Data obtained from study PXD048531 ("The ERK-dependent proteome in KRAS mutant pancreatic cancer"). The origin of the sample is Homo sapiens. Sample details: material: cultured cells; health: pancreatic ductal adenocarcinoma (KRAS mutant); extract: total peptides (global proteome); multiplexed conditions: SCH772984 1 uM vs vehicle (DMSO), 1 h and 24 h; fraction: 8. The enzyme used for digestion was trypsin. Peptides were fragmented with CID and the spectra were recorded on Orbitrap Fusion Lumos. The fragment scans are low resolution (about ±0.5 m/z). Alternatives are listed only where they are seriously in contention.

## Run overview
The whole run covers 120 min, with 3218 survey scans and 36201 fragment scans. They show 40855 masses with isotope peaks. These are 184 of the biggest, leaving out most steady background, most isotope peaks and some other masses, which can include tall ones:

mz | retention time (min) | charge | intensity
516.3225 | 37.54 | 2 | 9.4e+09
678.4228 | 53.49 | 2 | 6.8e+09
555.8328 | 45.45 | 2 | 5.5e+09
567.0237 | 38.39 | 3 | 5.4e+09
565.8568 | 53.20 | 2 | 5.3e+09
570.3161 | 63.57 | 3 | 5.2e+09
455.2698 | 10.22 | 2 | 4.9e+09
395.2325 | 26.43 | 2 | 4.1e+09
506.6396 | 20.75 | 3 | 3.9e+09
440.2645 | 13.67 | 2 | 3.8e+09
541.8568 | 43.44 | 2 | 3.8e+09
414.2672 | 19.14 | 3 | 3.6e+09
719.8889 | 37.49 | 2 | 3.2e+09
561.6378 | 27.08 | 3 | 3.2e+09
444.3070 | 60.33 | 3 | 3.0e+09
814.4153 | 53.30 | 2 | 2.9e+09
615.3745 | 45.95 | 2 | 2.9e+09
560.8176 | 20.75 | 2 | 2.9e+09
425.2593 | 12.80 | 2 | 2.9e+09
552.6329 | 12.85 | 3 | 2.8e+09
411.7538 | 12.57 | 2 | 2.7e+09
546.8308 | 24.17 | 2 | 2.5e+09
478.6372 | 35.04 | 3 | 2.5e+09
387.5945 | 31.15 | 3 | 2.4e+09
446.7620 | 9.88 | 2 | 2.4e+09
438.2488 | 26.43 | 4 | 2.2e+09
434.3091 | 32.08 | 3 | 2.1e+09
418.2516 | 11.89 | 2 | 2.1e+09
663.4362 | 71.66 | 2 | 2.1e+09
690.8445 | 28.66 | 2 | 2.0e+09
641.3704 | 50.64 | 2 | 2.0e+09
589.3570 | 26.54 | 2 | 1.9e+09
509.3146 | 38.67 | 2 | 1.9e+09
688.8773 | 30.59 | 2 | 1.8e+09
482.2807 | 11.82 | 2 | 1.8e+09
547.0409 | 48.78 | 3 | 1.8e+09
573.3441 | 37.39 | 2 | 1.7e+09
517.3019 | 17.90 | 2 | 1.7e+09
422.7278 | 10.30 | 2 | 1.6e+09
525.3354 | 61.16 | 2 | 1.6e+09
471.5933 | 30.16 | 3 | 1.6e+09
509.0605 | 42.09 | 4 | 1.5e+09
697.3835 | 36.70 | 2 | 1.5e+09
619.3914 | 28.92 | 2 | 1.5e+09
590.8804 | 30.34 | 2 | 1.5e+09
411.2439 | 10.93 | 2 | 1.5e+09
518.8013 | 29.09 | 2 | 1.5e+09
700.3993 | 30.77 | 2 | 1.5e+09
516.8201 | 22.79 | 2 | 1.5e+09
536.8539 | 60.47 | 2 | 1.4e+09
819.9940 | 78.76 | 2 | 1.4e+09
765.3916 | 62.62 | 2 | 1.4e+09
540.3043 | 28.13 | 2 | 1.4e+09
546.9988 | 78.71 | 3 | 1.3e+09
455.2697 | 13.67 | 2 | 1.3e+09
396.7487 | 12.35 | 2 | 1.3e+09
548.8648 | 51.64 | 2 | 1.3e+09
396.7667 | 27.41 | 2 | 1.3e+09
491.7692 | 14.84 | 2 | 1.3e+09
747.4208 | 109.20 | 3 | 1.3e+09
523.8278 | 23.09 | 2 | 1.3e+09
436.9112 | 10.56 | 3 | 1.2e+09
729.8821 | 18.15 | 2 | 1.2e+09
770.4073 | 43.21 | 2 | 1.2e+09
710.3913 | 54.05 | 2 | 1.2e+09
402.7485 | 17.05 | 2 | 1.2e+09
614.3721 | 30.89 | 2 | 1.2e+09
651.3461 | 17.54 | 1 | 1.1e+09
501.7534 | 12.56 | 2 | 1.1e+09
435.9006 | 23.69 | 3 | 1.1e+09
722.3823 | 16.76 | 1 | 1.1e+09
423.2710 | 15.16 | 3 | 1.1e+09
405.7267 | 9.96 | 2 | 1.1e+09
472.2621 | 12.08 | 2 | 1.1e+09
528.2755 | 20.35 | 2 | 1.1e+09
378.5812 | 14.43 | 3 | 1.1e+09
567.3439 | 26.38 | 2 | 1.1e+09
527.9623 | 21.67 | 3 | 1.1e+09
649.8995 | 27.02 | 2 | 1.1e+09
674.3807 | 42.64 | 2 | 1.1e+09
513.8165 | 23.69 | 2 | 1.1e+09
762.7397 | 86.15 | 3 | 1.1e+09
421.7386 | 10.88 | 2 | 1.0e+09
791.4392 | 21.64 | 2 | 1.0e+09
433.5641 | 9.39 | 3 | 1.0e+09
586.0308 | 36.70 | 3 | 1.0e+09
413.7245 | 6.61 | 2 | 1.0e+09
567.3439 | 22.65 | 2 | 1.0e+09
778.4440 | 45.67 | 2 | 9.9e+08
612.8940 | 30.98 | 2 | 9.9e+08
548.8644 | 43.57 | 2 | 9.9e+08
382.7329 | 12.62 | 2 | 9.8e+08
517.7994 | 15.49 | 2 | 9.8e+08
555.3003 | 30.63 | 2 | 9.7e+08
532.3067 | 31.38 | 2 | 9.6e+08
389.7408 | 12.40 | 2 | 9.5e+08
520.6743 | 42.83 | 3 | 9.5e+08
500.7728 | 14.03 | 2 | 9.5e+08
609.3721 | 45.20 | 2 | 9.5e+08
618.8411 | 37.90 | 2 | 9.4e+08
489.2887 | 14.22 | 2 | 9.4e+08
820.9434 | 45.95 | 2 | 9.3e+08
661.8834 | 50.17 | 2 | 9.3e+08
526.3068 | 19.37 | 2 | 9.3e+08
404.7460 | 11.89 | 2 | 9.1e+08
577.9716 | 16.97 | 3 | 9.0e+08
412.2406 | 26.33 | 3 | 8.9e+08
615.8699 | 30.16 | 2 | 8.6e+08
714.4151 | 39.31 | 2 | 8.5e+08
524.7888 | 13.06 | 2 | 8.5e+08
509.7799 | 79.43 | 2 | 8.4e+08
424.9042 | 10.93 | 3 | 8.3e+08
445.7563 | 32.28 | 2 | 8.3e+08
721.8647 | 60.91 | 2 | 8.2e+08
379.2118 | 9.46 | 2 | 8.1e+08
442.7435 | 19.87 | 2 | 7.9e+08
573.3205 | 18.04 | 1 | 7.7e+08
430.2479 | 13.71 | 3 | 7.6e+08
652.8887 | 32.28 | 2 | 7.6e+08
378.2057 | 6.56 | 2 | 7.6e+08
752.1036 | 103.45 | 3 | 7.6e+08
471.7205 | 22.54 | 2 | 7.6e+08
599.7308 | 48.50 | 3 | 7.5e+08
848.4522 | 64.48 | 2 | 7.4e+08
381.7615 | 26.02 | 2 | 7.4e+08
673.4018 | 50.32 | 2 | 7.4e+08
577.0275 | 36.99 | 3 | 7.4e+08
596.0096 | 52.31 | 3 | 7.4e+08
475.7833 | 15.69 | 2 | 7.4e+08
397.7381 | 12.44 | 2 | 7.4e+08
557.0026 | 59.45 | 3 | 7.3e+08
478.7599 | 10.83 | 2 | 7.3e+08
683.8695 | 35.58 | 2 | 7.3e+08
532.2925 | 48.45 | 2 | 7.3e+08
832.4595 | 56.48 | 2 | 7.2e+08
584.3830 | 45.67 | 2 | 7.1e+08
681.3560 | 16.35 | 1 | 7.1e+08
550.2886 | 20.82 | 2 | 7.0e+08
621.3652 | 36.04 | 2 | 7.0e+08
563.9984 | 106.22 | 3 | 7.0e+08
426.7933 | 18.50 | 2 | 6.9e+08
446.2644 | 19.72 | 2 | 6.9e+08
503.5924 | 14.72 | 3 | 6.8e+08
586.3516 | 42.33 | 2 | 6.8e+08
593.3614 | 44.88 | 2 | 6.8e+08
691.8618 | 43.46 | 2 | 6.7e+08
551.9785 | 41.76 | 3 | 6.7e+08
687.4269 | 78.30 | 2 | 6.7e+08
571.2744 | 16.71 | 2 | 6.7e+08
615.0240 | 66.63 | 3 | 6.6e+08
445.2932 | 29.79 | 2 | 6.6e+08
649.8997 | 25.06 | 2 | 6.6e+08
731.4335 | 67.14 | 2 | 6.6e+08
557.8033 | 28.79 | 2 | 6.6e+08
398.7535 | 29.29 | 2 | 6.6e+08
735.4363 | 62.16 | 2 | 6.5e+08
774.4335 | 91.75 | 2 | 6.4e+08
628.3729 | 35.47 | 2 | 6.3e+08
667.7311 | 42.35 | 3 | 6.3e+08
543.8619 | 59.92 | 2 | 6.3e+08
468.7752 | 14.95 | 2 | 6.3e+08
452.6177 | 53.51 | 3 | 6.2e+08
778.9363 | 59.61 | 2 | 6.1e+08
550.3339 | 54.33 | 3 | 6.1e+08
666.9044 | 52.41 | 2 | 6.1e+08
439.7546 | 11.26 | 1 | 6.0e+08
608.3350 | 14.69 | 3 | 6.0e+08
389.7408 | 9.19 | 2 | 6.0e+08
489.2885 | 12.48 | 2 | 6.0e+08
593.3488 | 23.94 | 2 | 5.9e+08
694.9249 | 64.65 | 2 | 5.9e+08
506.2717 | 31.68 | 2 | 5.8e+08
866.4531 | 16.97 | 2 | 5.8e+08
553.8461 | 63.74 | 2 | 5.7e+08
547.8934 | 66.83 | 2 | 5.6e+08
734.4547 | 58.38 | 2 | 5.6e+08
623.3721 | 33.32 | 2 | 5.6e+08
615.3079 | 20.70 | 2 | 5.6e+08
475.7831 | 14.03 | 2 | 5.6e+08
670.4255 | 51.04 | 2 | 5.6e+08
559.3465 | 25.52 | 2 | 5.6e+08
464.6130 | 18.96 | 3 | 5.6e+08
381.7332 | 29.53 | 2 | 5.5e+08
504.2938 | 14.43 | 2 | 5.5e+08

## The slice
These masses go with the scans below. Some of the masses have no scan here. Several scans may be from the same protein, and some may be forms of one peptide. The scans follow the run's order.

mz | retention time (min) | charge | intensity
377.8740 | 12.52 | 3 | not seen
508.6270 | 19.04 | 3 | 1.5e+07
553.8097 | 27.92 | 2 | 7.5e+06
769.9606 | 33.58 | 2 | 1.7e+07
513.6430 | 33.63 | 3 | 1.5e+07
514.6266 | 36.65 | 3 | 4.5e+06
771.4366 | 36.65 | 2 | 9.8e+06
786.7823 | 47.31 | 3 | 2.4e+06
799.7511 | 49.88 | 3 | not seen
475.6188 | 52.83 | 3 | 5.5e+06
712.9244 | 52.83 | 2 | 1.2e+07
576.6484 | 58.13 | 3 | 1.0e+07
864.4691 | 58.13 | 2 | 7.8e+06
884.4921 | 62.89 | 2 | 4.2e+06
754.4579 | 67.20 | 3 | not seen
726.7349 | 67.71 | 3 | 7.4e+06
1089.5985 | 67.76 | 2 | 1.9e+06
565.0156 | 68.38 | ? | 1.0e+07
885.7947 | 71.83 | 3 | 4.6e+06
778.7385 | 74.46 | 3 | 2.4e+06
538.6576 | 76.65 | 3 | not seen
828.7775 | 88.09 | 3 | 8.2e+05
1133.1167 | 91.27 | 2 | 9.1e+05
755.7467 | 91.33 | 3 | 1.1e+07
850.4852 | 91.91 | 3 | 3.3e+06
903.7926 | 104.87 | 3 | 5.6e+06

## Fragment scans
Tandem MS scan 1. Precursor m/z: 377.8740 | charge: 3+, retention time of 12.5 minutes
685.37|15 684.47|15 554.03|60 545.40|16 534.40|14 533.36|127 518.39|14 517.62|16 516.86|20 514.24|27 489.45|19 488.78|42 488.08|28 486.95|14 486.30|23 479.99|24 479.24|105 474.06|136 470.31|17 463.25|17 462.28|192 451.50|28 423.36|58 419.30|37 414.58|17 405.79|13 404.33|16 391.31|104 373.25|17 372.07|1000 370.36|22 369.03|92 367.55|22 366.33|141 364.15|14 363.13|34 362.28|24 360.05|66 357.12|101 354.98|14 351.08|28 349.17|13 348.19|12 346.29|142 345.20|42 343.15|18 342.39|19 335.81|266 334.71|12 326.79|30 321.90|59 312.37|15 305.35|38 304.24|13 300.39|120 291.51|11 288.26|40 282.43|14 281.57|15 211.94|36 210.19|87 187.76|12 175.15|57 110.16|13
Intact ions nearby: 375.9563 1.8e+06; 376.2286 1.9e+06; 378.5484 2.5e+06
Proposed sequence: [TMTpro]-LDHATDR
Match confidence: outside chance, 30%
Next best: nothing close
Annotation: [(175.15, "y1"), (391.31, "y3"), (462.28, "y4"), (300.39, "y5^2+"), (533.36, "b2"), (335.81, "b3^2+"), (479.24, "b6^2+"), (372.07, "precursor-18^3+"), (463.25, "y4 M+1"), (534.40, "b2 M+1")]

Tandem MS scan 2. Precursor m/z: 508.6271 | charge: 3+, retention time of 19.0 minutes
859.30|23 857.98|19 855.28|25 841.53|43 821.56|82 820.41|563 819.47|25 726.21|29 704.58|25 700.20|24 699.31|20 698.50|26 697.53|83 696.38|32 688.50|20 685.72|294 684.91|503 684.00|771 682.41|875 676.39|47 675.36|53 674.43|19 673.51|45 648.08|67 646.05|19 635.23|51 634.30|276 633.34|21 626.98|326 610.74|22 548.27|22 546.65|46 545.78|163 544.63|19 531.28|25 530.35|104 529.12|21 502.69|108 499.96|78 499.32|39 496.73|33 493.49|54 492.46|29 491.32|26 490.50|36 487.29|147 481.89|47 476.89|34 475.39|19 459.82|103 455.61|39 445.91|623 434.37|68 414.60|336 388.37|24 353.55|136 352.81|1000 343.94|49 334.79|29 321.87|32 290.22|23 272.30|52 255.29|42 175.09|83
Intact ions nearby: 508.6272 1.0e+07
Proposed sequence: [TMTpro]-EAEADK[TMTpro]PR
Match confidence: secure, 99%
Next best: nothing close
Annotation: [(175.09, "y1"), (272.30, "y2"), (704.58, "y3"), (819.47, "y4"), (445.91, "y5^2+"), (545.78, "y7^2+"), (434.37, "b1"), (634.30, "b3"), (353.55, "b4^2+"), (820.41, "b5"), (626.98, "b6^2+"), (675.36, "b7^2+"), (487.29, "b2-18"), (502.69, "precursor-18^3+"), (635.23, "b3 M+1"), (821.56, "b5 M+1")]

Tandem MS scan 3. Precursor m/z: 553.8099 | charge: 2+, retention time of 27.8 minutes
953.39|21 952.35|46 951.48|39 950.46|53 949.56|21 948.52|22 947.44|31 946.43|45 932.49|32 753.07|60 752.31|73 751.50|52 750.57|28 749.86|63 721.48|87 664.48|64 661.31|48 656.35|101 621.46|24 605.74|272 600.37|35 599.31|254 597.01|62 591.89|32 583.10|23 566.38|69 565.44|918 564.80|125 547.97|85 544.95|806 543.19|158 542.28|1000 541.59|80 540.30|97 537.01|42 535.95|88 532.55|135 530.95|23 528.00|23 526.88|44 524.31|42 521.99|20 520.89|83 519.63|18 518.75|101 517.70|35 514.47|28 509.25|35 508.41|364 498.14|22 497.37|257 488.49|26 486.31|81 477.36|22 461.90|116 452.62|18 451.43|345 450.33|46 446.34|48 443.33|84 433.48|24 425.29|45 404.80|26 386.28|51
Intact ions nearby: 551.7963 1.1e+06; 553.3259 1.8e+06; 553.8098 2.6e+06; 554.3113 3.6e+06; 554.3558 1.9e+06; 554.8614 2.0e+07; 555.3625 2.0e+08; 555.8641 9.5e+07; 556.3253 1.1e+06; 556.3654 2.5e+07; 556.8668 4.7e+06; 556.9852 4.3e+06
Proposed sequence: [Acetyl]-AAGGSGVGGK[TMTpro]
Match confidence: secure, 99%
Next best: nothing close
Annotation: [(451.43, "y1"), (508.41, "y2"), (565.44, "y3"), (664.48, "y4"), (721.48, "y5"), (461.90, "y8^2+"), (497.37, "y9^2+"), (386.28, "b5"), (443.33, "b6"), (542.28, "b7"), (599.31, "b8"), (656.35, "b9"), (425.29, "b6-18"), (524.31, "b7-18"), (544.95, "precursor-18^2+"), (452.62, "y1 M+1"), (509.25, "y2 M+1"), (543.19, "b7 M+1"), (566.38, "y3 M+1"), (600.37, "b8 M+1")]

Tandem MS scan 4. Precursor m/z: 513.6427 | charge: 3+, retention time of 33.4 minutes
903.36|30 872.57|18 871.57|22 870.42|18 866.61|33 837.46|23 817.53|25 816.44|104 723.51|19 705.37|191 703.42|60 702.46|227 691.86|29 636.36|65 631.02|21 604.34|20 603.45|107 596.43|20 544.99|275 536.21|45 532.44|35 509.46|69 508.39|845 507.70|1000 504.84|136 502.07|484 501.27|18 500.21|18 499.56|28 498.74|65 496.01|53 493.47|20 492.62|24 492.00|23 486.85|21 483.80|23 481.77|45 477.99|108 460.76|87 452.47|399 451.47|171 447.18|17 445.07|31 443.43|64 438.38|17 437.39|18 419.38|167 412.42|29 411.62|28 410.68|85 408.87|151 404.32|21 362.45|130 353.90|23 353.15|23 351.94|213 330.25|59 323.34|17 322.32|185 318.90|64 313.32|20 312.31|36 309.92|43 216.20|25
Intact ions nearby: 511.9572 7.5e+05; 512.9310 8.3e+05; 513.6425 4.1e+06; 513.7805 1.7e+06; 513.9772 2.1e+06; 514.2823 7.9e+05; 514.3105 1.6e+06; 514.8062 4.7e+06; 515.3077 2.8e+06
Proposed sequence: [TMTpro]-VQAVNSQGK[TMTpro]
Match confidence: secure, 99%
Next best: nothing close
Annotation: [(451.47, "y1"), (508.39, "y2"), (636.36, "y3"), (723.51, "y4"), (362.45, "y4^2+"), (837.46, "y5"), (419.38, "y5^2+"), (404.32, "b1"), (532.44, "b2"), (603.45, "b3"), (702.46, "b4"), (351.94, "b4^2+"), (816.44, "b5"), (408.87, "b5^2+"), (452.47, "b6^2+"), (544.99, "b8^2+"), (705.37, "y4-18"), (507.70, "precursor-18^3+"), (509.46, "y2 M+1"), (604.34, "b3 M+1"), (703.42, "b4 M+1"), (817.53, "b5 M+1")]

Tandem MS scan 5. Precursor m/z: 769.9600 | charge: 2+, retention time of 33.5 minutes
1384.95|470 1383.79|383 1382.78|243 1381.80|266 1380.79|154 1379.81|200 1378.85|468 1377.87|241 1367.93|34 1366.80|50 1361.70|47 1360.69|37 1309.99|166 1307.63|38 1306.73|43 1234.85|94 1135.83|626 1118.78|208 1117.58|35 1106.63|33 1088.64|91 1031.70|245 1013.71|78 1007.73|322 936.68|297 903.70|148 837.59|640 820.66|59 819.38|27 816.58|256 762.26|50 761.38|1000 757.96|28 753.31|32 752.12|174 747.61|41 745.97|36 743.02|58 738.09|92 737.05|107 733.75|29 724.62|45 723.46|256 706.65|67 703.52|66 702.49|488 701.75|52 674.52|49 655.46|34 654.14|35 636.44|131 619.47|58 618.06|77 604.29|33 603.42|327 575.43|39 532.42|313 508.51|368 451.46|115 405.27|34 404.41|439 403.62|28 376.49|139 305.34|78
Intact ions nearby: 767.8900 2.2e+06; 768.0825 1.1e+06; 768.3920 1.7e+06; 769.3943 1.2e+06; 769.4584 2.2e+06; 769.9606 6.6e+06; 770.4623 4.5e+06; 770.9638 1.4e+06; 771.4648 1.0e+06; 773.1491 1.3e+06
Same neutral mass as scan 4, in a different charge state and at about the same time. Recurring here: that scan's b3, b4, b5, y1, y2, y3, y4 and y5.
Proposed sequence: [TMTpro]-VQAVNSQGK[TMTpro]
Match confidence: secure, 99%
Next best: nothing close
Annotation: [(451.46, "y1"), (508.51, "y2"), (636.44, "y3"), (723.46, "y4"), (837.59, "y5"), (936.68, "y6"), (1007.73, "y7"), (1135.83, "y8"), (404.41, "b1"), (532.42, "b2"), (603.42, "b3"), (702.49, "b4"), (816.58, "b5"), (903.70, "b6"), (1031.70, "b7"), (1088.64, "b8"), (619.47, "y3-17"), (1118.78, "y8-17"), (1013.71, "b7-18"), (376.49, "a1"), (575.43, "a3"), (674.52, "a4"), (761.38, "precursor-18^2+"), (405.27, "b1 M+1"), (604.29, "b3 M+1"), (703.52, "b4 M+1"), (724.62, "y4 M+1")]

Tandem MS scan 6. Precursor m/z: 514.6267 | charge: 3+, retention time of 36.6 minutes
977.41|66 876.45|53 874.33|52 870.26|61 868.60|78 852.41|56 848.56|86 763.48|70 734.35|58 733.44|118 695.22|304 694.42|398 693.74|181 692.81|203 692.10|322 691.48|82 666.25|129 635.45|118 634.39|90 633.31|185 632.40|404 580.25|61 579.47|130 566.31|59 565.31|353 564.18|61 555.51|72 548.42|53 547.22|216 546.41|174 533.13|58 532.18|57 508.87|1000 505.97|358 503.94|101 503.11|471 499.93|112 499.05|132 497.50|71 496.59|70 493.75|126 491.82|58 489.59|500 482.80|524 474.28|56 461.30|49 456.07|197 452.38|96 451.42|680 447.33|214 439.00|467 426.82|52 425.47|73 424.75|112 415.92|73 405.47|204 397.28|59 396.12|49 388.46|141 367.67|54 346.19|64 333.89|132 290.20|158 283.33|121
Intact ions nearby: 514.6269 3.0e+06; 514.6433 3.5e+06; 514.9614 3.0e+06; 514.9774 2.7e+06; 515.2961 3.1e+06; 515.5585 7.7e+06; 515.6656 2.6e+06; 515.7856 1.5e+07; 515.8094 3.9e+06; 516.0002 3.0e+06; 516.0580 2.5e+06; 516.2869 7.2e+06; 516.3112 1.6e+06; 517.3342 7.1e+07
Proposed sequence: [TMTpro]-EVVTDENK[TMTpro]
Match confidence: secure, 99%
Next best: nothing close
Annotation: [(451.42, "y1"), (565.31, "y2"), (283.33, "y2^2+"), (694.42, "y3"), (405.47, "y4^2+"), (456.07, "y5^2+"), (632.40, "b3"), (733.44, "b4"), (848.56, "b5"), (424.75, "b5^2+"), (977.41, "b6"), (489.59, "b6^2+"), (508.87, "precursor-18^3+"), (452.38, "y1 M+1"), (566.31, "y2 M+1"), (633.31, "b3 M+1"), (734.35, "b4 M+1")]

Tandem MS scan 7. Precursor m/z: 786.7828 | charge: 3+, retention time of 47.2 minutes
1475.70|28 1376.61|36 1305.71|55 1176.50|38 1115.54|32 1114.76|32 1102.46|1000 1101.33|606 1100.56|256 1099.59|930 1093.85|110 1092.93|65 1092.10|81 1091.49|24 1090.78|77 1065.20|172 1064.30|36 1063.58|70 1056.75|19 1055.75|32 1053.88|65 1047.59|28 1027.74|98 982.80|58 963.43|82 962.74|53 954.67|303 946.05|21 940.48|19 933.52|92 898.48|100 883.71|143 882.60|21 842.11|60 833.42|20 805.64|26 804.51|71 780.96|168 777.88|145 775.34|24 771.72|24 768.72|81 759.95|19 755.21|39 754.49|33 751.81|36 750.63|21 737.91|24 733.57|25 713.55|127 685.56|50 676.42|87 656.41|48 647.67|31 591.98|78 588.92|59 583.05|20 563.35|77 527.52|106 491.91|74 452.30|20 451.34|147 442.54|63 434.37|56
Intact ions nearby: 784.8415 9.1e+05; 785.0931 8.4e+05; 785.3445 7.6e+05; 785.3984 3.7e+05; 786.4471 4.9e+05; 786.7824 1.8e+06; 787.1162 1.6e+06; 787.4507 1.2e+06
Proposed sequence: [TMTpro]-EEIQENEEAVK[TMTpro]K[TMTpro]
Match confidence: secure, 99%
Next best: nothing close
Annotation: [(451.34, "y1"), (883.71, "y2"), (442.54, "y2^2+"), (982.80, "y3"), (491.91, "y3^2+"), (1053.88, "y4"), (527.52, "y4^2+"), (591.98, "y5^2+"), (656.41, "y6^2+"), (713.55, "y7^2+"), (777.88, "y8^2+"), (842.11, "y9^2+"), (898.48, "y10^2+"), (963.43, "y11^2+"), (563.35, "b2"), (676.42, "b3"), (804.51, "b4"), (933.52, "b5"), (1047.59, "b6"), (1176.50, "b7"), (588.92, "b7^2+"), (1305.71, "b8"), (1376.61, "b9"), (1475.70, "b10"), (954.67, "b11^2+"), (780.96, "precursor-18^3+"), (452.30, "y1 M+1"), (805.64, "b4 M+1")]

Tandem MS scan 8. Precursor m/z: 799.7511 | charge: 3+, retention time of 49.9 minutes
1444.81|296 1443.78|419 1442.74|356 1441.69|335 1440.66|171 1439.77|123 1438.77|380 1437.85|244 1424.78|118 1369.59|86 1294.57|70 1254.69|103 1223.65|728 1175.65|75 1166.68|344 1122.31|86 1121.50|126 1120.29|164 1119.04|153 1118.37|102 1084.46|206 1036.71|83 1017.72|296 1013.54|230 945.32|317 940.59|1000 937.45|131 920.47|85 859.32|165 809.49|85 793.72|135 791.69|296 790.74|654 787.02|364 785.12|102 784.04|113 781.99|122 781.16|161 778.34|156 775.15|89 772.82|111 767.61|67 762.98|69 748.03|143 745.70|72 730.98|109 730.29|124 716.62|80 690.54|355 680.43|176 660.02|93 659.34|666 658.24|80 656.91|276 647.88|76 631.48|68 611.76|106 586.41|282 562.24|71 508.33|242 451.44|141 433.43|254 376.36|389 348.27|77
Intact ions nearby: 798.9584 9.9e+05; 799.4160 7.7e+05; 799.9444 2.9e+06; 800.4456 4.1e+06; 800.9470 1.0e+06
Proposed sequence: [TMTpro]-QVIEQN[Deamidated]GTHFQEGDGK[TMTpro] with an M+1 precursor
Match confidence: probable, 90%
Next best: nothing close
Annotation: [(451.44, "y1"), (508.33, "y2"), (680.43, "y4"), (809.49, "y5"), (937.45, "y6"), (1084.46, "y7"), (611.76, "y8^2+"), (690.54, "y10^2+"), (748.03, "y11^2+"), (1017.72, "b6"), (1175.65, "b8"), (656.91, "b9^2+"), (730.29, "b10^2+"), (859.32, "b12^2+"), (945.32, "b14^2+"), (920.47, "y6-17"), (1294.57, "b9-18"), (647.88, "b9-18^2+"), (433.43, "b1 or y1-18"), (793.72, "precursor-18^3+")]

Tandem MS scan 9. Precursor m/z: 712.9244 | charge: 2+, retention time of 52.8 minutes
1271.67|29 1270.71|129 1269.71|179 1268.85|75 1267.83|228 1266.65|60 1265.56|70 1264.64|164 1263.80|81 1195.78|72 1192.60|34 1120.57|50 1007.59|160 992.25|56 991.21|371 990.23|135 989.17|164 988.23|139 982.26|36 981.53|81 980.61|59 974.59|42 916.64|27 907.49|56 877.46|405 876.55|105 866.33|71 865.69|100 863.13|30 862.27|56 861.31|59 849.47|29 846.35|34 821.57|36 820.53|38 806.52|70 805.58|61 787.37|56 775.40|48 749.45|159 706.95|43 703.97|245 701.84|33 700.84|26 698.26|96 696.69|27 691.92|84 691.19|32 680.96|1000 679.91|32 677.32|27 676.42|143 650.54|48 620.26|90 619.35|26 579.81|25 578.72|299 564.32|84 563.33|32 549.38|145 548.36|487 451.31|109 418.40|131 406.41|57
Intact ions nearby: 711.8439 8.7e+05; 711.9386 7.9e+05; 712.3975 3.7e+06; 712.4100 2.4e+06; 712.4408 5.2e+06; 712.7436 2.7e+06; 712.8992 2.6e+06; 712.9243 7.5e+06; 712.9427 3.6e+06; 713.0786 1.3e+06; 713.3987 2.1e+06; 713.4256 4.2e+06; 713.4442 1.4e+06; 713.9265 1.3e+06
Proposed sequence: [TMTpro]-LMAEGAPK[TMTpro]
Match confidence: secure, 99%
Next best: nothing close
Annotation: [(451.31, "y1"), (548.36, "y2"), (619.35, "y3"), (676.42, "y4"), (805.58, "y5"), (876.55, "y6"), (1007.59, "y7"), (418.40, "b1"), (549.38, "b2"), (620.26, "b3"), (749.45, "b4"), (806.52, "b5"), (877.46, "b6"), (974.59, "b7"), (849.47, "a6"), (703.97, "precursor-18^2+"), (677.32, "y4 M+1")]

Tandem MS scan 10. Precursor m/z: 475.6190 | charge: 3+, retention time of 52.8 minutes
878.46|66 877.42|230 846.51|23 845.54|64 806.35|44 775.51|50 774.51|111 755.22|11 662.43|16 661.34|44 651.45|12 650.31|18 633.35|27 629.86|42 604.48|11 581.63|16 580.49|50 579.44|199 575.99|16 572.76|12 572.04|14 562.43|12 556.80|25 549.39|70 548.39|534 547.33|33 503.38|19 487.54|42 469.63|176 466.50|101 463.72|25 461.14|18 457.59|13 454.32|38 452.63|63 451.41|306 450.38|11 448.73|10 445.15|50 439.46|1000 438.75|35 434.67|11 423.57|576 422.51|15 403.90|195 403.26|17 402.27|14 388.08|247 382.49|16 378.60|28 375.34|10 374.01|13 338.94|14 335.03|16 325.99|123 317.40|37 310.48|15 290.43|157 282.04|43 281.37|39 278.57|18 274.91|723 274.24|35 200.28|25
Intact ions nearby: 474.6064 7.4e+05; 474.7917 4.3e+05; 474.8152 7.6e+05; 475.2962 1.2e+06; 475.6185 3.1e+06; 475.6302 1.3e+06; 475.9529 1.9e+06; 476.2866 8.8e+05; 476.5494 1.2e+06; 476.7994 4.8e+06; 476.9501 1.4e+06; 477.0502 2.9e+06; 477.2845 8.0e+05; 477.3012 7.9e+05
Same neutral mass as scan 9, in a different charge state and at about the same time. Recurring here: that scan's b5, b6, y1 and y2.
Proposed sequence: [TMTpro]-LMAEGAPK[TMTpro]
Match confidence: secure, 99%
Next best: nothing close
Annotation: [(451.41, "y1"), (548.39, "y2"), (274.91, "y2^2+"), (438.75, "y6^2+"), (806.35, "b5"), (877.42, "b6"), (439.46, "b6^2+"), (469.63, "precursor-18^3+"), (878.46, "b6 M+1")]

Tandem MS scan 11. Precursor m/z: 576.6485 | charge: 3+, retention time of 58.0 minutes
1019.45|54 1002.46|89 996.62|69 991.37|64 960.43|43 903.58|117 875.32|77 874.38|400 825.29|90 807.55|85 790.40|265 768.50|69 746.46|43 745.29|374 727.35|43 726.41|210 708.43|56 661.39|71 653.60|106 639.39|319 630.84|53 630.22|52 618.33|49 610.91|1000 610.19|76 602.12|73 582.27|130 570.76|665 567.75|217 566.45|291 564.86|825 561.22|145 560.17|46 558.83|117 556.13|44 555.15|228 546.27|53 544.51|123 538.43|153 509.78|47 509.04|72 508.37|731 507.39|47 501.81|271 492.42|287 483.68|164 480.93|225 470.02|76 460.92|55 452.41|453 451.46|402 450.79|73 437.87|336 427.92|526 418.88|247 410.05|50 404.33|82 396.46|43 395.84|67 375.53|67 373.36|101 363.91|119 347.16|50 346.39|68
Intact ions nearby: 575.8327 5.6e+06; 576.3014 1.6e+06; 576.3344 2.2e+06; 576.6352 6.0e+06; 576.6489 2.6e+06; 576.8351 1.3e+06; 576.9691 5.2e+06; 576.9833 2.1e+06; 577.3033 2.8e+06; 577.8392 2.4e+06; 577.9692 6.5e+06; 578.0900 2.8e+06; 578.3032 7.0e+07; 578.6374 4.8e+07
Proposed sequence: [TMTpro]-DLQELGDSDK[TMTpro]
Match confidence: secure, 99%
Next best: nothing close
Annotation: [(451.46, "y1"), (566.45, "y2"), (653.60, "y3"), (768.50, "y4"), (470.02, "y6^2+"), (661.39, "b3"), (790.40, "b4"), (903.58, "b5"), (452.41, "b5^2+"), (480.93, "b6^2+"), (538.43, "b7^2+"), (582.27, "b8^2+"), (639.39, "b9^2+"), (404.33, "y5-18^2+"), (570.76, "precursor-18^3+")]

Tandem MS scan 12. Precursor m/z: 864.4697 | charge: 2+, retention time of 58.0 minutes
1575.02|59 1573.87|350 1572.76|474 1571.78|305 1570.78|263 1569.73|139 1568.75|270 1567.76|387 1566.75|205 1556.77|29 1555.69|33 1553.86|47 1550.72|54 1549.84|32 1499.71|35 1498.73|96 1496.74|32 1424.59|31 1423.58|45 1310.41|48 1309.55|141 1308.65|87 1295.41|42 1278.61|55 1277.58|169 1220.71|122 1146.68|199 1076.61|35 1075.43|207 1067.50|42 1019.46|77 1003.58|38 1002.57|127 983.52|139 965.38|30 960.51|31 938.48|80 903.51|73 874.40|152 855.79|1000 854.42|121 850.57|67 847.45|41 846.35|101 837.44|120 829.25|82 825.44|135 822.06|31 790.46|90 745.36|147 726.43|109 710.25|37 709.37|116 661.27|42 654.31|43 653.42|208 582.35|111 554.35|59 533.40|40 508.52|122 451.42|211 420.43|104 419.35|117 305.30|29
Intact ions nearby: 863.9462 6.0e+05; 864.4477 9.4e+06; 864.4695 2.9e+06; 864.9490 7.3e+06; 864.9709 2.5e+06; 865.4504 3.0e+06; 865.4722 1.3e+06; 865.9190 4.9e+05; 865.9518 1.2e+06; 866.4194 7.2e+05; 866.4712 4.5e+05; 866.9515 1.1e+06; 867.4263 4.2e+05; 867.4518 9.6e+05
Same neutral mass as scan 11, at another charge and at about the same time. Recurring here: scan 11's b3, b4, b5, y1 and y3.
Proposed sequence: [TMTpro]-DLQELGDSDK[TMTpro]
Match confidence: secure, 99%
Next best: nothing close
Annotation: [(451.42, "y1"), (653.42, "y3"), (825.44, "y5"), (938.48, "y6"), (1067.50, "y7"), (1308.65, "y9"), (533.40, "b2"), (661.27, "b3"), (790.46, "b4"), (903.51, "b5"), (960.51, "b6"), (1075.43, "b7"), (1277.58, "b9"), (855.79, "precursor-18^2+"), (654.31, "y3 M+1"), (1076.61, "b7 M+1"), (1278.61, "b9 M+1")]

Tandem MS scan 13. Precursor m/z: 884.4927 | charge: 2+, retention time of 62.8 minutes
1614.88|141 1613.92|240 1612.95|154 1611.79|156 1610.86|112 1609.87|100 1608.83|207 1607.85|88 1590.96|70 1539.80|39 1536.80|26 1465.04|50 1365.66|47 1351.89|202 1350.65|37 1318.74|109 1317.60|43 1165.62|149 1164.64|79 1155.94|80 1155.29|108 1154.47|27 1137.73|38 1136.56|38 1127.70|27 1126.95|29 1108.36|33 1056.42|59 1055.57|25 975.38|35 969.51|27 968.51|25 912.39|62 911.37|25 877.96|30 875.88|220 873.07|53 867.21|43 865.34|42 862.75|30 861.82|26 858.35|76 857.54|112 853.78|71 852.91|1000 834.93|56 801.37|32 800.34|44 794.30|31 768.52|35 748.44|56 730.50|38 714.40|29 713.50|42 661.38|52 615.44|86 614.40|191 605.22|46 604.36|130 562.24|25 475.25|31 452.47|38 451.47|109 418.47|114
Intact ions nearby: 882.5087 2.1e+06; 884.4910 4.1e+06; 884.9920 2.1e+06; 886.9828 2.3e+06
Proposed sequence: [TMTpro]-LGEGSYGSVYK[TMTpro]
Match confidence: secure, 99%
Next best: nothing close
Annotation: [(451.47, "y1"), (614.40, "y2"), (713.50, "y3"), (857.54, "y5"), (1164.64, "y8"), (1350.65, "y10"), (418.47, "b1"), (475.25, "b2"), (604.36, "b3"), (661.38, "b4"), (748.44, "b5"), (911.37, "b6"), (968.51, "b7"), (1055.57, "b8"), (1317.60, "b10"), (730.50, "b5-18"), (1136.56, "b9-18"), (452.47, "y1 M+1"), (605.22, "b3 M+1"), (615.44, "y2 M+1"), (858.35, "y5 M+1")]

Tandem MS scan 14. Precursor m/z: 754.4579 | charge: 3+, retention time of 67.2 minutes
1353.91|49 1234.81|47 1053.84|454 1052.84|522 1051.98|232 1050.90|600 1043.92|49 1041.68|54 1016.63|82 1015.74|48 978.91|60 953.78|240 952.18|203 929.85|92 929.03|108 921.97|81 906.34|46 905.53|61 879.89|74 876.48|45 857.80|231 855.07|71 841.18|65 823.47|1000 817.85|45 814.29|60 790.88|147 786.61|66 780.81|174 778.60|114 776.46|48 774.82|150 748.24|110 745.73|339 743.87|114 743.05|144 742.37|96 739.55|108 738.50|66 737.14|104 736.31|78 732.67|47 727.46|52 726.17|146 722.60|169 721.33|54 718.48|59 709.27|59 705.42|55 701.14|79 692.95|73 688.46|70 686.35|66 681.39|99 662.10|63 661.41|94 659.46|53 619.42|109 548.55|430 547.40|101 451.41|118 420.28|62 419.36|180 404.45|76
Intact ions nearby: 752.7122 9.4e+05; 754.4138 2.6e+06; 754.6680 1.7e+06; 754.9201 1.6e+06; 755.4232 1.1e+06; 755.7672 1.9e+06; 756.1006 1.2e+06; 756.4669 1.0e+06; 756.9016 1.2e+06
Proposed sequence: [TMTpro]-VVTTAIK[TMTpro]EETEK[TMTpro] with an M+1 precursor
Match confidence: probable, 90%
Next best: nothing close
Annotation: [(451.41, "y1"), (681.39, "y3"), (686.35, "y6^2+"), (743.05, "y7^2+"), (778.60, "y8^2+"), (929.03, "y11^2+"), (404.45, "b1"), (705.42, "b4"), (776.46, "b5"), (661.41, "b7^2+"), (726.17, "b8^2+"), (790.88, "b9^2+"), (841.18, "b10^2+"), (905.53, "b11^2+"), (748.24, "precursor-18^3+")]

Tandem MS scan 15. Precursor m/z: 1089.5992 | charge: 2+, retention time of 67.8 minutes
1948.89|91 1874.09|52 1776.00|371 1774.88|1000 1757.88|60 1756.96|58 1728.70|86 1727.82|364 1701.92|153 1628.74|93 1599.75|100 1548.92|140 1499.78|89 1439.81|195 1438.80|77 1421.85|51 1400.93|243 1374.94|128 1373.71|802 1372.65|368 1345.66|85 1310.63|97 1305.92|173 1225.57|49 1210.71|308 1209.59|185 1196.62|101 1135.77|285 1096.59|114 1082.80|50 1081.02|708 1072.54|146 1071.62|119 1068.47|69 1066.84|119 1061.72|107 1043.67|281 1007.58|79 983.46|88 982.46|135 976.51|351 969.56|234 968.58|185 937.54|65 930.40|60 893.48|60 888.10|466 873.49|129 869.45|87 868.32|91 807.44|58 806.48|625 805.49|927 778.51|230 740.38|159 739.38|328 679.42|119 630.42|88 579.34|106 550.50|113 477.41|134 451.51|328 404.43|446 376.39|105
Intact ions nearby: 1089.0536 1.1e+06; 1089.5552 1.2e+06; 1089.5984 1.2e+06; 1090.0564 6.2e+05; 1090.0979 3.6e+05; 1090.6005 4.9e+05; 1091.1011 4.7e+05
Proposed sequence: [TMTpro]-VPEGGEGIGANDVEVK[TMTpro]
Match confidence: secure, 99%
Next best: nothing close
Annotation: [(451.51, "y1"), (550.50, "y2"), (679.42, "y3"), (778.51, "y4"), (893.48, "y5"), (1007.58, "y6"), (1135.77, "y8"), (1305.92, "y10"), (1548.92, "y13"), (1774.88, "y15"), (888.10, "y15^2+"), (404.43, "b1"), (630.42, "b3"), (873.49, "b6"), (930.40, "b7"), (1043.67, "b8"), (1400.93, "b12"), (1499.78, "b13"), (1628.74, "b14"), (1727.82, "b15"), (1061.72, "y7-17"), (1756.96, "y15-18"), (1082.80, "b9-18"), (376.39, "a1"), (1081.02, "precursor-18^2+"), (1728.70, "b15 M+1"), (1757.88, "y15-18 M+1"), (1776.00, "y15 M+1")]

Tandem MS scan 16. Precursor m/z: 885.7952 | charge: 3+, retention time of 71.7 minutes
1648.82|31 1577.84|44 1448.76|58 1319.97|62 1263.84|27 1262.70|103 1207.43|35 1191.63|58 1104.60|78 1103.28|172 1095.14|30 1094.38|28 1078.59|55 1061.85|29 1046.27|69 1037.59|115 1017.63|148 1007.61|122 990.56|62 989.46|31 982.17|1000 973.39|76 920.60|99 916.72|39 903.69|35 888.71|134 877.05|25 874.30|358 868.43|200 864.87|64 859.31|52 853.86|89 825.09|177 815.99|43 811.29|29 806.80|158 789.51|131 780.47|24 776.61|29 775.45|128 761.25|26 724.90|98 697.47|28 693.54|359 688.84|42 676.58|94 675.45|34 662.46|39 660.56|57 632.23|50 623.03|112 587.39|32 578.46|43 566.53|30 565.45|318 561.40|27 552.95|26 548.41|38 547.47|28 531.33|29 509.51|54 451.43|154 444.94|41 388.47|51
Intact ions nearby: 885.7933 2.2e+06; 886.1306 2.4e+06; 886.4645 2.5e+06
Proposed sequence: [TMTpro]-AGNDLIESSAGEEASNLQNK[TMTpro]
Match confidence: secure, 99%
Next best: nothing close
Annotation: [(451.43, "y1"), (565.45, "y2"), (693.54, "y3"), (920.60, "y5"), (1007.61, "y6"), (1078.59, "y7"), (697.47, "y10^2+"), (662.46, "b4"), (775.45, "b5"), (888.71, "b6"), (1017.63, "b7"), (1104.60, "b8"), (1191.63, "b9"), (1262.70, "b10"), (660.56, "b11^2+"), (1448.76, "b12"), (724.90, "b12^2+"), (1577.84, "b13"), (1648.82, "b14"), (825.09, "b14^2+"), (868.43, "b15^2+"), (982.17, "b17^2+"), (548.41, "y2-17"), (675.45, "y3-18"), (903.69, "y5-17"), (623.03, "b10-18^2+"), (780.47, "b13-18^2+"), (815.99, "b14-18^2+"), (789.51, "b13^2+ or y4-17"), (1103.28, "b19^2+ or y18-18^2+"), (566.53, "y2 M+1"), (1263.84, "b10 M+1")]

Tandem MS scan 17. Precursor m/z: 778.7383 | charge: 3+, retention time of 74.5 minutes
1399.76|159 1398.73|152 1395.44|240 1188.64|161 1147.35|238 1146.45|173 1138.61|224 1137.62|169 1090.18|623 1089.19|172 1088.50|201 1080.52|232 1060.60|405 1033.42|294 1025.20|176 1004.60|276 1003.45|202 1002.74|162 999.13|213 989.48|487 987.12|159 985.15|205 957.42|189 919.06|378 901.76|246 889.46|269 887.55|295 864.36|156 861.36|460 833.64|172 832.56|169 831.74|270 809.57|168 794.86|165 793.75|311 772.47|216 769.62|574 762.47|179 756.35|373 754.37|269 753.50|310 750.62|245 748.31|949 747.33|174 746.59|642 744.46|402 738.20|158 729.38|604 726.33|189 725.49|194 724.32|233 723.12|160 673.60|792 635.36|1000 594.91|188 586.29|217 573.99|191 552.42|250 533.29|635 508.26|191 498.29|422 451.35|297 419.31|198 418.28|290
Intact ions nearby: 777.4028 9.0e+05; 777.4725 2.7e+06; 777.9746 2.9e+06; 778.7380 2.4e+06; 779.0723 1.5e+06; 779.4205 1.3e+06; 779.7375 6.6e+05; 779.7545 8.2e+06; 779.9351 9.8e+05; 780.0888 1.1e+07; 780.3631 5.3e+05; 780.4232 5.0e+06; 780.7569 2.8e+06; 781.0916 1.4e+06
Proposed sequence: [TMTpro]-VEPVC[Carbamidomethyl]SGLQAQILHC[Carbamidomethyl]YR
Match confidence: secure, 99%
Next best: nothing close
Annotation: [(498.29, "y3"), (635.36, "y4"), (748.31, "y5"), (861.36, "y6"), (989.48, "y7"), (1060.60, "y8"), (1188.64, "y9"), (594.91, "y9^2+"), (901.76, "y15^2+"), (533.29, "b2"), (729.38, "b4"), (889.46, "b5"), (1033.42, "b7"), (1146.45, "b8"), (573.99, "b8^2+"), (673.60, "b10^2+"), (793.75, "b12^2+"), (919.06, "b14^2+"), (999.13, "b15^2+"), (1080.52, "b16^2+")]

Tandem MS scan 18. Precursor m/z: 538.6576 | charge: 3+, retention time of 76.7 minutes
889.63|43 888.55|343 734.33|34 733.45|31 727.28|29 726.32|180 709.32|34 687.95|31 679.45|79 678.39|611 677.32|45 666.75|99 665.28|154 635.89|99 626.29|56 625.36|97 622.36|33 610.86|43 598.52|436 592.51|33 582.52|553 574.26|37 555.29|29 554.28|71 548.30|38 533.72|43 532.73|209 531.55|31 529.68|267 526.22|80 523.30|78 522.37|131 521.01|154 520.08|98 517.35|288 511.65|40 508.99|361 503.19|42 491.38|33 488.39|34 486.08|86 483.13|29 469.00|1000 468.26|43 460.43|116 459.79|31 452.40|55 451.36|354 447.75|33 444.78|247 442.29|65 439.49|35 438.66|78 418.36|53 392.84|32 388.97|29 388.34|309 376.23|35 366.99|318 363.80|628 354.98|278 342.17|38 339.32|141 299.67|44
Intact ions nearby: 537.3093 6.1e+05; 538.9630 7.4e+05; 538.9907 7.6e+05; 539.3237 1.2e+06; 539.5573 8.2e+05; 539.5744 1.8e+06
Proposed sequence: [TMTpro]-LPYPLQM[Oxidation]K[TMTpro]
Match confidence: secure, 99%
Next best: nothing close
Annotation: [(451.36, "y1"), (726.32, "y3"), (363.80, "y3^2+"), (469.00, "y5^2+"), (418.36, "b1"), (678.39, "b3"), (388.34, "b4^2+"), (888.55, "b5"), (444.78, "b5^2+"), (508.99, "b6^2+"), (582.52, "b7^2+"), (598.52, "y2 or y7^2+"), (532.73, "precursor-18^3+"), (452.40, "y1 M+1"), (679.45, "b3 M+1"), (727.28, "y3 M+1"), (889.63, "b5 M+1")]

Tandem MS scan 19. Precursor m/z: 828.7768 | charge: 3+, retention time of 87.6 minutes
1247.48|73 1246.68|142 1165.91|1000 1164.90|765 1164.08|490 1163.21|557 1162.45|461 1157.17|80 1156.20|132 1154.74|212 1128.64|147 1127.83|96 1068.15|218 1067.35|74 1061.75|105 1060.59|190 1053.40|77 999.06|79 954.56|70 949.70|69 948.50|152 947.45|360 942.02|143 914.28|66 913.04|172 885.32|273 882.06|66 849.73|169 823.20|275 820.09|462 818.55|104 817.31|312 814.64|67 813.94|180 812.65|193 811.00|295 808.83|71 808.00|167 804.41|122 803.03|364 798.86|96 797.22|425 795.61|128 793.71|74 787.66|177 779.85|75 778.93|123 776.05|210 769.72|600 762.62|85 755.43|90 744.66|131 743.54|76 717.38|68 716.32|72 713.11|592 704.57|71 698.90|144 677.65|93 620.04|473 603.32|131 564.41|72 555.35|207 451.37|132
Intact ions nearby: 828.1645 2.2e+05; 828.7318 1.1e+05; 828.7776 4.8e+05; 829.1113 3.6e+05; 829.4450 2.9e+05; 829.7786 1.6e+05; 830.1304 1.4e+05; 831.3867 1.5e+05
Proposed sequence: [TMTpro]-K[TMTpro]ENEEWIC[Carbamidomethyl]AINNISR
Match confidence: secure, 99%
Next best: nothing close
Annotation: [(603.32, "y5"), (716.32, "y6"), (787.66, "y7"), (947.45, "y8"), (1060.59, "y9"), (1246.68, "y10"), (555.35, "b4^2+"), (620.04, "b5^2+"), (713.11, "b6^2+"), (769.72, "b7^2+"), (849.73, "b8^2+"), (885.32, "b9^2+"), (948.50, "y8 M+1"), (1061.75, "y9 M+1"), (1247.48, "y10 M+1")]

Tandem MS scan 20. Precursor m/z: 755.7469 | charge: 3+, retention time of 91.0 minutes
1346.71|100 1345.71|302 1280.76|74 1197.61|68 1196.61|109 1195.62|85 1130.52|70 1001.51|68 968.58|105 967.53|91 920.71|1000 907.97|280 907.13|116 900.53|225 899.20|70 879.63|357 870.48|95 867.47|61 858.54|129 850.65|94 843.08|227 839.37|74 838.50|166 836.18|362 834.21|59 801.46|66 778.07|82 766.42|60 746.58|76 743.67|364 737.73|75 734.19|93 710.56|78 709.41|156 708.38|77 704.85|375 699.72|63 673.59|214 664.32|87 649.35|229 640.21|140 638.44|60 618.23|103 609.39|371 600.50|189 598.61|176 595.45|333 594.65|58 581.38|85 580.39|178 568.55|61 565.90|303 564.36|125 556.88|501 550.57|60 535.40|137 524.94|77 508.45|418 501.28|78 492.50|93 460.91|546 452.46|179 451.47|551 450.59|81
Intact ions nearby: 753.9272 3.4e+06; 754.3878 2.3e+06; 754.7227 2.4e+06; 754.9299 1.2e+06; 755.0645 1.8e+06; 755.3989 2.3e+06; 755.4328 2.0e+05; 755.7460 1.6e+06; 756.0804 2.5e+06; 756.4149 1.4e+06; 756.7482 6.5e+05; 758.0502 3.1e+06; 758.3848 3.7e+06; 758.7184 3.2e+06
Proposed sequence: [TMTpro]-FSVYVTESQPDLSGK[TMTpro]
Match confidence: secure, 99%
Next best: nothing close
Annotation: [(451.47, "y1"), (508.45, "y2"), (595.45, "y3"), (708.38, "y4"), (920.71, "y6"), (460.91, "y6^2+"), (524.94, "y7^2+"), (568.55, "y8^2+"), (638.44, "b3"), (801.46, "b4"), (900.53, "b5"), (1001.51, "b6"), (1130.52, "b7"), (565.90, "b7^2+"), (609.39, "b8^2+"), (1345.71, "b9"), (673.59, "b9^2+"), (836.18, "b12^2+"), (879.63, "b13^2+"), (556.88, "b7-18^2+"), (600.50, "b8-18^2+"), (907.97, "b14^2+ or y14^2+"), (1346.71, "b9 M+1")]

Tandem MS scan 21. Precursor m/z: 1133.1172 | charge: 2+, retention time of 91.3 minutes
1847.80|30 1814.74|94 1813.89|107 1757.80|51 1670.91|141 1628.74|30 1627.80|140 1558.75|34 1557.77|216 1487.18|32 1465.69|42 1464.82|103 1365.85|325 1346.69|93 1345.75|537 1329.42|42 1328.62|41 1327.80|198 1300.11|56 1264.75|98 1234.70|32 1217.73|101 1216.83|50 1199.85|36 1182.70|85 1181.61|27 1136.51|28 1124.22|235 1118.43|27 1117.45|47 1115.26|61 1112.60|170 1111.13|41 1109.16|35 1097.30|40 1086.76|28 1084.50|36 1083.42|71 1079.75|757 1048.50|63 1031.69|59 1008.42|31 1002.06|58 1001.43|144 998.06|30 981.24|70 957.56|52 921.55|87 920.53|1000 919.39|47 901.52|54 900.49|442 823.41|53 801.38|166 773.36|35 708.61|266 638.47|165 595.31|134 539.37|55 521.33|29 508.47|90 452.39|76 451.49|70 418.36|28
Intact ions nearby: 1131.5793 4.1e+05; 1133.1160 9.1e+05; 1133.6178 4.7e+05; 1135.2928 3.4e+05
The same neutral mass as scan 20, in a different charge state and at about the same time. The peaks in common include scan 20's b5, b6, b9, y1, y2, y3, y4 and y6.
Proposed sequence: [TMTpro]-FSVYVTESQPDLSGK[TMTpro]
Match confidence: secure, 99%
Next best: nothing close
Annotation: [(451.49, "y1"), (508.47, "y2"), (595.31, "y3"), (708.61, "y4"), (823.41, "y5"), (920.53, "y6"), (1048.50, "y7"), (1264.75, "y9"), (1365.85, "y10"), (1464.82, "y11"), (1627.80, "y12"), (1813.89, "y14"), (452.39, "b1"), (539.37, "b2"), (638.47, "b3"), (801.38, "b4"), (900.49, "b5"), (1001.43, "b6"), (1217.73, "b8"), (1345.75, "b9"), (1557.77, "b11"), (1670.91, "b12"), (1757.80, "b13"), (1031.69, "y7-17"), (521.33, "b2-18"), (1112.60, "b7-18"), (1327.80, "b9-18"), (773.36, "a4"), (1124.22, "precursor-18^2+"), (901.52, "b5 M+1"), (921.55, "y6 M+1"), (1346.69, "b9 M+1"), (1465.69, "y11 M+1"), (1558.75, "b11 M+1"), (1628.74, "y12 M+1"), (1814.74, "y14 M+1")]

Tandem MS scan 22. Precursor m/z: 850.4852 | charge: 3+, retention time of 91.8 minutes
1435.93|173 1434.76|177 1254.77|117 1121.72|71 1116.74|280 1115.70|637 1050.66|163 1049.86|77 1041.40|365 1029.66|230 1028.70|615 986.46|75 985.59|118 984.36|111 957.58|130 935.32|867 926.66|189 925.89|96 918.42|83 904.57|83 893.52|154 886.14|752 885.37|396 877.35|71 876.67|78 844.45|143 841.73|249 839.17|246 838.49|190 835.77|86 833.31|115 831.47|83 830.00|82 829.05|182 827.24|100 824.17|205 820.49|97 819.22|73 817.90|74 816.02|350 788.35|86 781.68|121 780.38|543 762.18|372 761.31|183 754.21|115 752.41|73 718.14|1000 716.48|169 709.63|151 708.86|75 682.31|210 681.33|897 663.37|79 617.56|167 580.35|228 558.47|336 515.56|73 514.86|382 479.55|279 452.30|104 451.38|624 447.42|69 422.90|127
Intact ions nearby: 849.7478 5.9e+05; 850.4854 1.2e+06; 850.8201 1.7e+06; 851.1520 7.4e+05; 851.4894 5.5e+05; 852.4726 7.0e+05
Proposed sequence: [TMTpro]-VNVVQLASPSENNLVTEK[TMTpro]
Match confidence: secure, 99%
Next best: nothing close
Annotation: [(451.38, "y1"), (580.35, "y2"), (681.33, "y3"), (780.38, "y4"), (893.52, "y5"), (447.42, "y5^2+"), (1121.72, "y7"), (1434.76, "y10"), (718.14, "y10^2+"), (761.31, "y11^2+"), (617.56, "b3"), (716.48, "b4"), (957.58, "b6"), (1028.70, "b7"), (1115.70, "b8"), (558.47, "b8^2+"), (829.05, "b13^2+"), (885.37, "b14^2+"), (935.32, "b15^2+"), (985.59, "b16^2+"), (663.37, "y3-18"), (708.86, "y10-18^2+"), (752.41, "y11-18^2+"), (1041.40, "b17-18^2+"), (452.30, "y1 M+1"), (682.31, "y3 M+1"), (1029.66, "b7 M+1"), (1116.74, "b8 M+1"), (1435.93, "y10 M+1")]

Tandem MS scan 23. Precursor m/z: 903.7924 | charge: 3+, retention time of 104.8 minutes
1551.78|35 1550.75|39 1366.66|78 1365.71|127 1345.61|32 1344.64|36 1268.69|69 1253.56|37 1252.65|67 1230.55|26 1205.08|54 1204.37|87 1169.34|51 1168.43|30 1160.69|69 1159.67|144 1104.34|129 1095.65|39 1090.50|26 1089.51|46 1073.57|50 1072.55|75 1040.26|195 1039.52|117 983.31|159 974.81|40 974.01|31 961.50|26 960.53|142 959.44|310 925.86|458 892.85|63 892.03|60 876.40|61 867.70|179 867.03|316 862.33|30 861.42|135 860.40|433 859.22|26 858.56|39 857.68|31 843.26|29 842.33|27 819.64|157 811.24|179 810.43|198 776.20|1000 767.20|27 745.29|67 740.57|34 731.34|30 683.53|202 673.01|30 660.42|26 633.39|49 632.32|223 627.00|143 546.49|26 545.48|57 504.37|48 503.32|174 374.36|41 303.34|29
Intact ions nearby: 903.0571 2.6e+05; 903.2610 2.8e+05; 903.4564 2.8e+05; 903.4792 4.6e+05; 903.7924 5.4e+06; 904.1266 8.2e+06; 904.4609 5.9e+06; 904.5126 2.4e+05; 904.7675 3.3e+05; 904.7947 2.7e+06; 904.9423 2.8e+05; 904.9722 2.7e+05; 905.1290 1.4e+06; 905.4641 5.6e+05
Proposed sequence: [TMTpro]-LQNAENDYINASLVDIEEAQR
Match confidence: secure, 99%
Next best: nothing close
Annotation: [(374.36, "y3"), (503.32, "y4"), (632.32, "y5"), (745.29, "y6"), (860.40, "y7"), (959.44, "y8"), (1230.55, "y11"), (1344.64, "y12"), (673.01, "y12^2+"), (660.42, "b3"), (1089.51, "b7"), (1252.65, "b8"), (627.00, "b8^2+"), (1365.71, "b9"), (683.53, "b9^2+"), (740.57, "b10^2+"), (1550.75, "b11"), (776.20, "b11^2+"), (819.64, "b12^2+"), (983.31, "b15^2+"), (1039.52, "b16^2+"), (1104.34, "b17^2+"), (1204.37, "b19^2+"), (810.43, "b12-18^2+"), (867.03, "b13-18^2+"), (974.01, "b15-18^2+"), (925.86, "y16^2+ or b14^2+"), (1159.67, "y10 or b18-18^2+"), (504.37, "y4 M+1"), (633.39, "y5 M+1"), (861.42, "y7 M+1"), (960.53, "y8 M+1"), (1090.50, "b7 M+1"), (1253.56, "b8 M+1"), (1345.61, "y12 M+1"), (1366.66, "b9 M+1"), (1551.78, "b11 M+1")]

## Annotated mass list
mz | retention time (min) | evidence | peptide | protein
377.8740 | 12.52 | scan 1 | [TMTpro]-LDHATDR (only a guess) | DST, if the peptide is right
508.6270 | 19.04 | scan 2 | [TMTpro]-EAEADK[TMTpro]PR | NOP53
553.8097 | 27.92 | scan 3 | [Acetyl]-AAGGSGVGGK[TMTpro] | NOP53
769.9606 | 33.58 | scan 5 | [TMTpro]-VQAVNSQGK[TMTpro] | L1CAM
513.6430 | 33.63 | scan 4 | [TMTpro]-VQAVNSQGK[TMTpro] | L1CAM
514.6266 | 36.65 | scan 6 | [TMTpro]-EVVTDENK[TMTpro] | DST
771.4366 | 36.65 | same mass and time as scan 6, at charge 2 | [TMTpro]-EVVTDENK[TMTpro] | DST
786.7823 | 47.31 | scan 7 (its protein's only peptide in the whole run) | [TMTpro]-EEIQENEEAVK[TMTpro]K[TMTpro] | TERF2IP (rests on one peptide)
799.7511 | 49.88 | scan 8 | [TMTpro]-QVIEQN[Deamidated]GTHFQEGDGK[TMTpro] with an M+1 precursor | DST
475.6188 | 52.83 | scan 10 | [TMTpro]-LMAEGAPK[TMTpro] | L1CAM
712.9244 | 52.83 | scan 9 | [TMTpro]-LMAEGAPK[TMTpro] | L1CAM
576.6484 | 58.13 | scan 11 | [TMTpro]-DLQELGDSDK[TMTpro] | L1CAM
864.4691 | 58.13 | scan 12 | [TMTpro]-DLQELGDSDK[TMTpro] | L1CAM
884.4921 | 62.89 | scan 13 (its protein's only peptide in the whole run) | [TMTpro]-LGEGSYGSVYK[TMTpro] | STK4 (rests on one peptide)
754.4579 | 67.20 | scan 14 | [TMTpro]-VVTTAIK[TMTpro]EETEK[TMTpro] with an M+1 precursor | DST
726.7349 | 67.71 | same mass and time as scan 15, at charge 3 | [TMTpro]-VPEGGEGIGANDVEVK[TMTpro] | DST
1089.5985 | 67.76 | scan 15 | [TMTpro]-VPEGGEGIGANDVEVK[TMTpro] | DST
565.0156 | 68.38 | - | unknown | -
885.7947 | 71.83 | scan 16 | [TMTpro]-AGNDLIESSAGEEASNLQNK[TMTpro] | DST
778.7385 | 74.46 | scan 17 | [TMTpro]-VEPVC[Carbamidomethyl]SGLQAQILHC[Carbamidomethyl]YR | CHCHD6
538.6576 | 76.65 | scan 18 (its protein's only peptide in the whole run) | [TMTpro]-LPYPLQM[Oxidation]K[TMTpro] | EMC7 (rests on one peptide)
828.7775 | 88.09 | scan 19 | [TMTpro]-K[TMTpro]ENEEWIC[Carbamidomethyl]AINNISR | APPL2
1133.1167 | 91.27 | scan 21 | [TMTpro]-FSVYVTESQPDLSGK[TMTpro] | EIF2B1
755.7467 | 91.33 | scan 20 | [TMTpro]-FSVYVTESQPDLSGK[TMTpro] | EIF2B1
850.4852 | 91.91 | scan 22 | [TMTpro]-VNVVQLASPSENNLVTEK[TMTpro] | DST
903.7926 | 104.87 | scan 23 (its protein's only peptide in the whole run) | [TMTpro]-LQNAENDYINASLVDIEEAQR | PTPN2 (rests on one peptide)

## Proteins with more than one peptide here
- Scans 2 and 3: 2 peptides of Ribosome biogenesis protein NOP53 (NOP53, Q9NZM5). These scans cover residues 2-11 and 397-404 of its 478 residues.
- Scans 4, 5, 9, 10, 11 and 12: 3 peptides of Neural cell adhesion molecule L1 (L1CAM, P32004). These scans cover residues 130-137, 559-568 and 788-796 of its 1257 residues.
- Scans 6, 8, 14, 15, 16 and 22: 6 peptides of Dystonin (DST, Q03001). These scans cover residues 257-272, 2664-2681, 3754-3765, 3802-3817, 5030-5037 and 6440-6459 of its 7570 residues. Scan 1 may belong here too.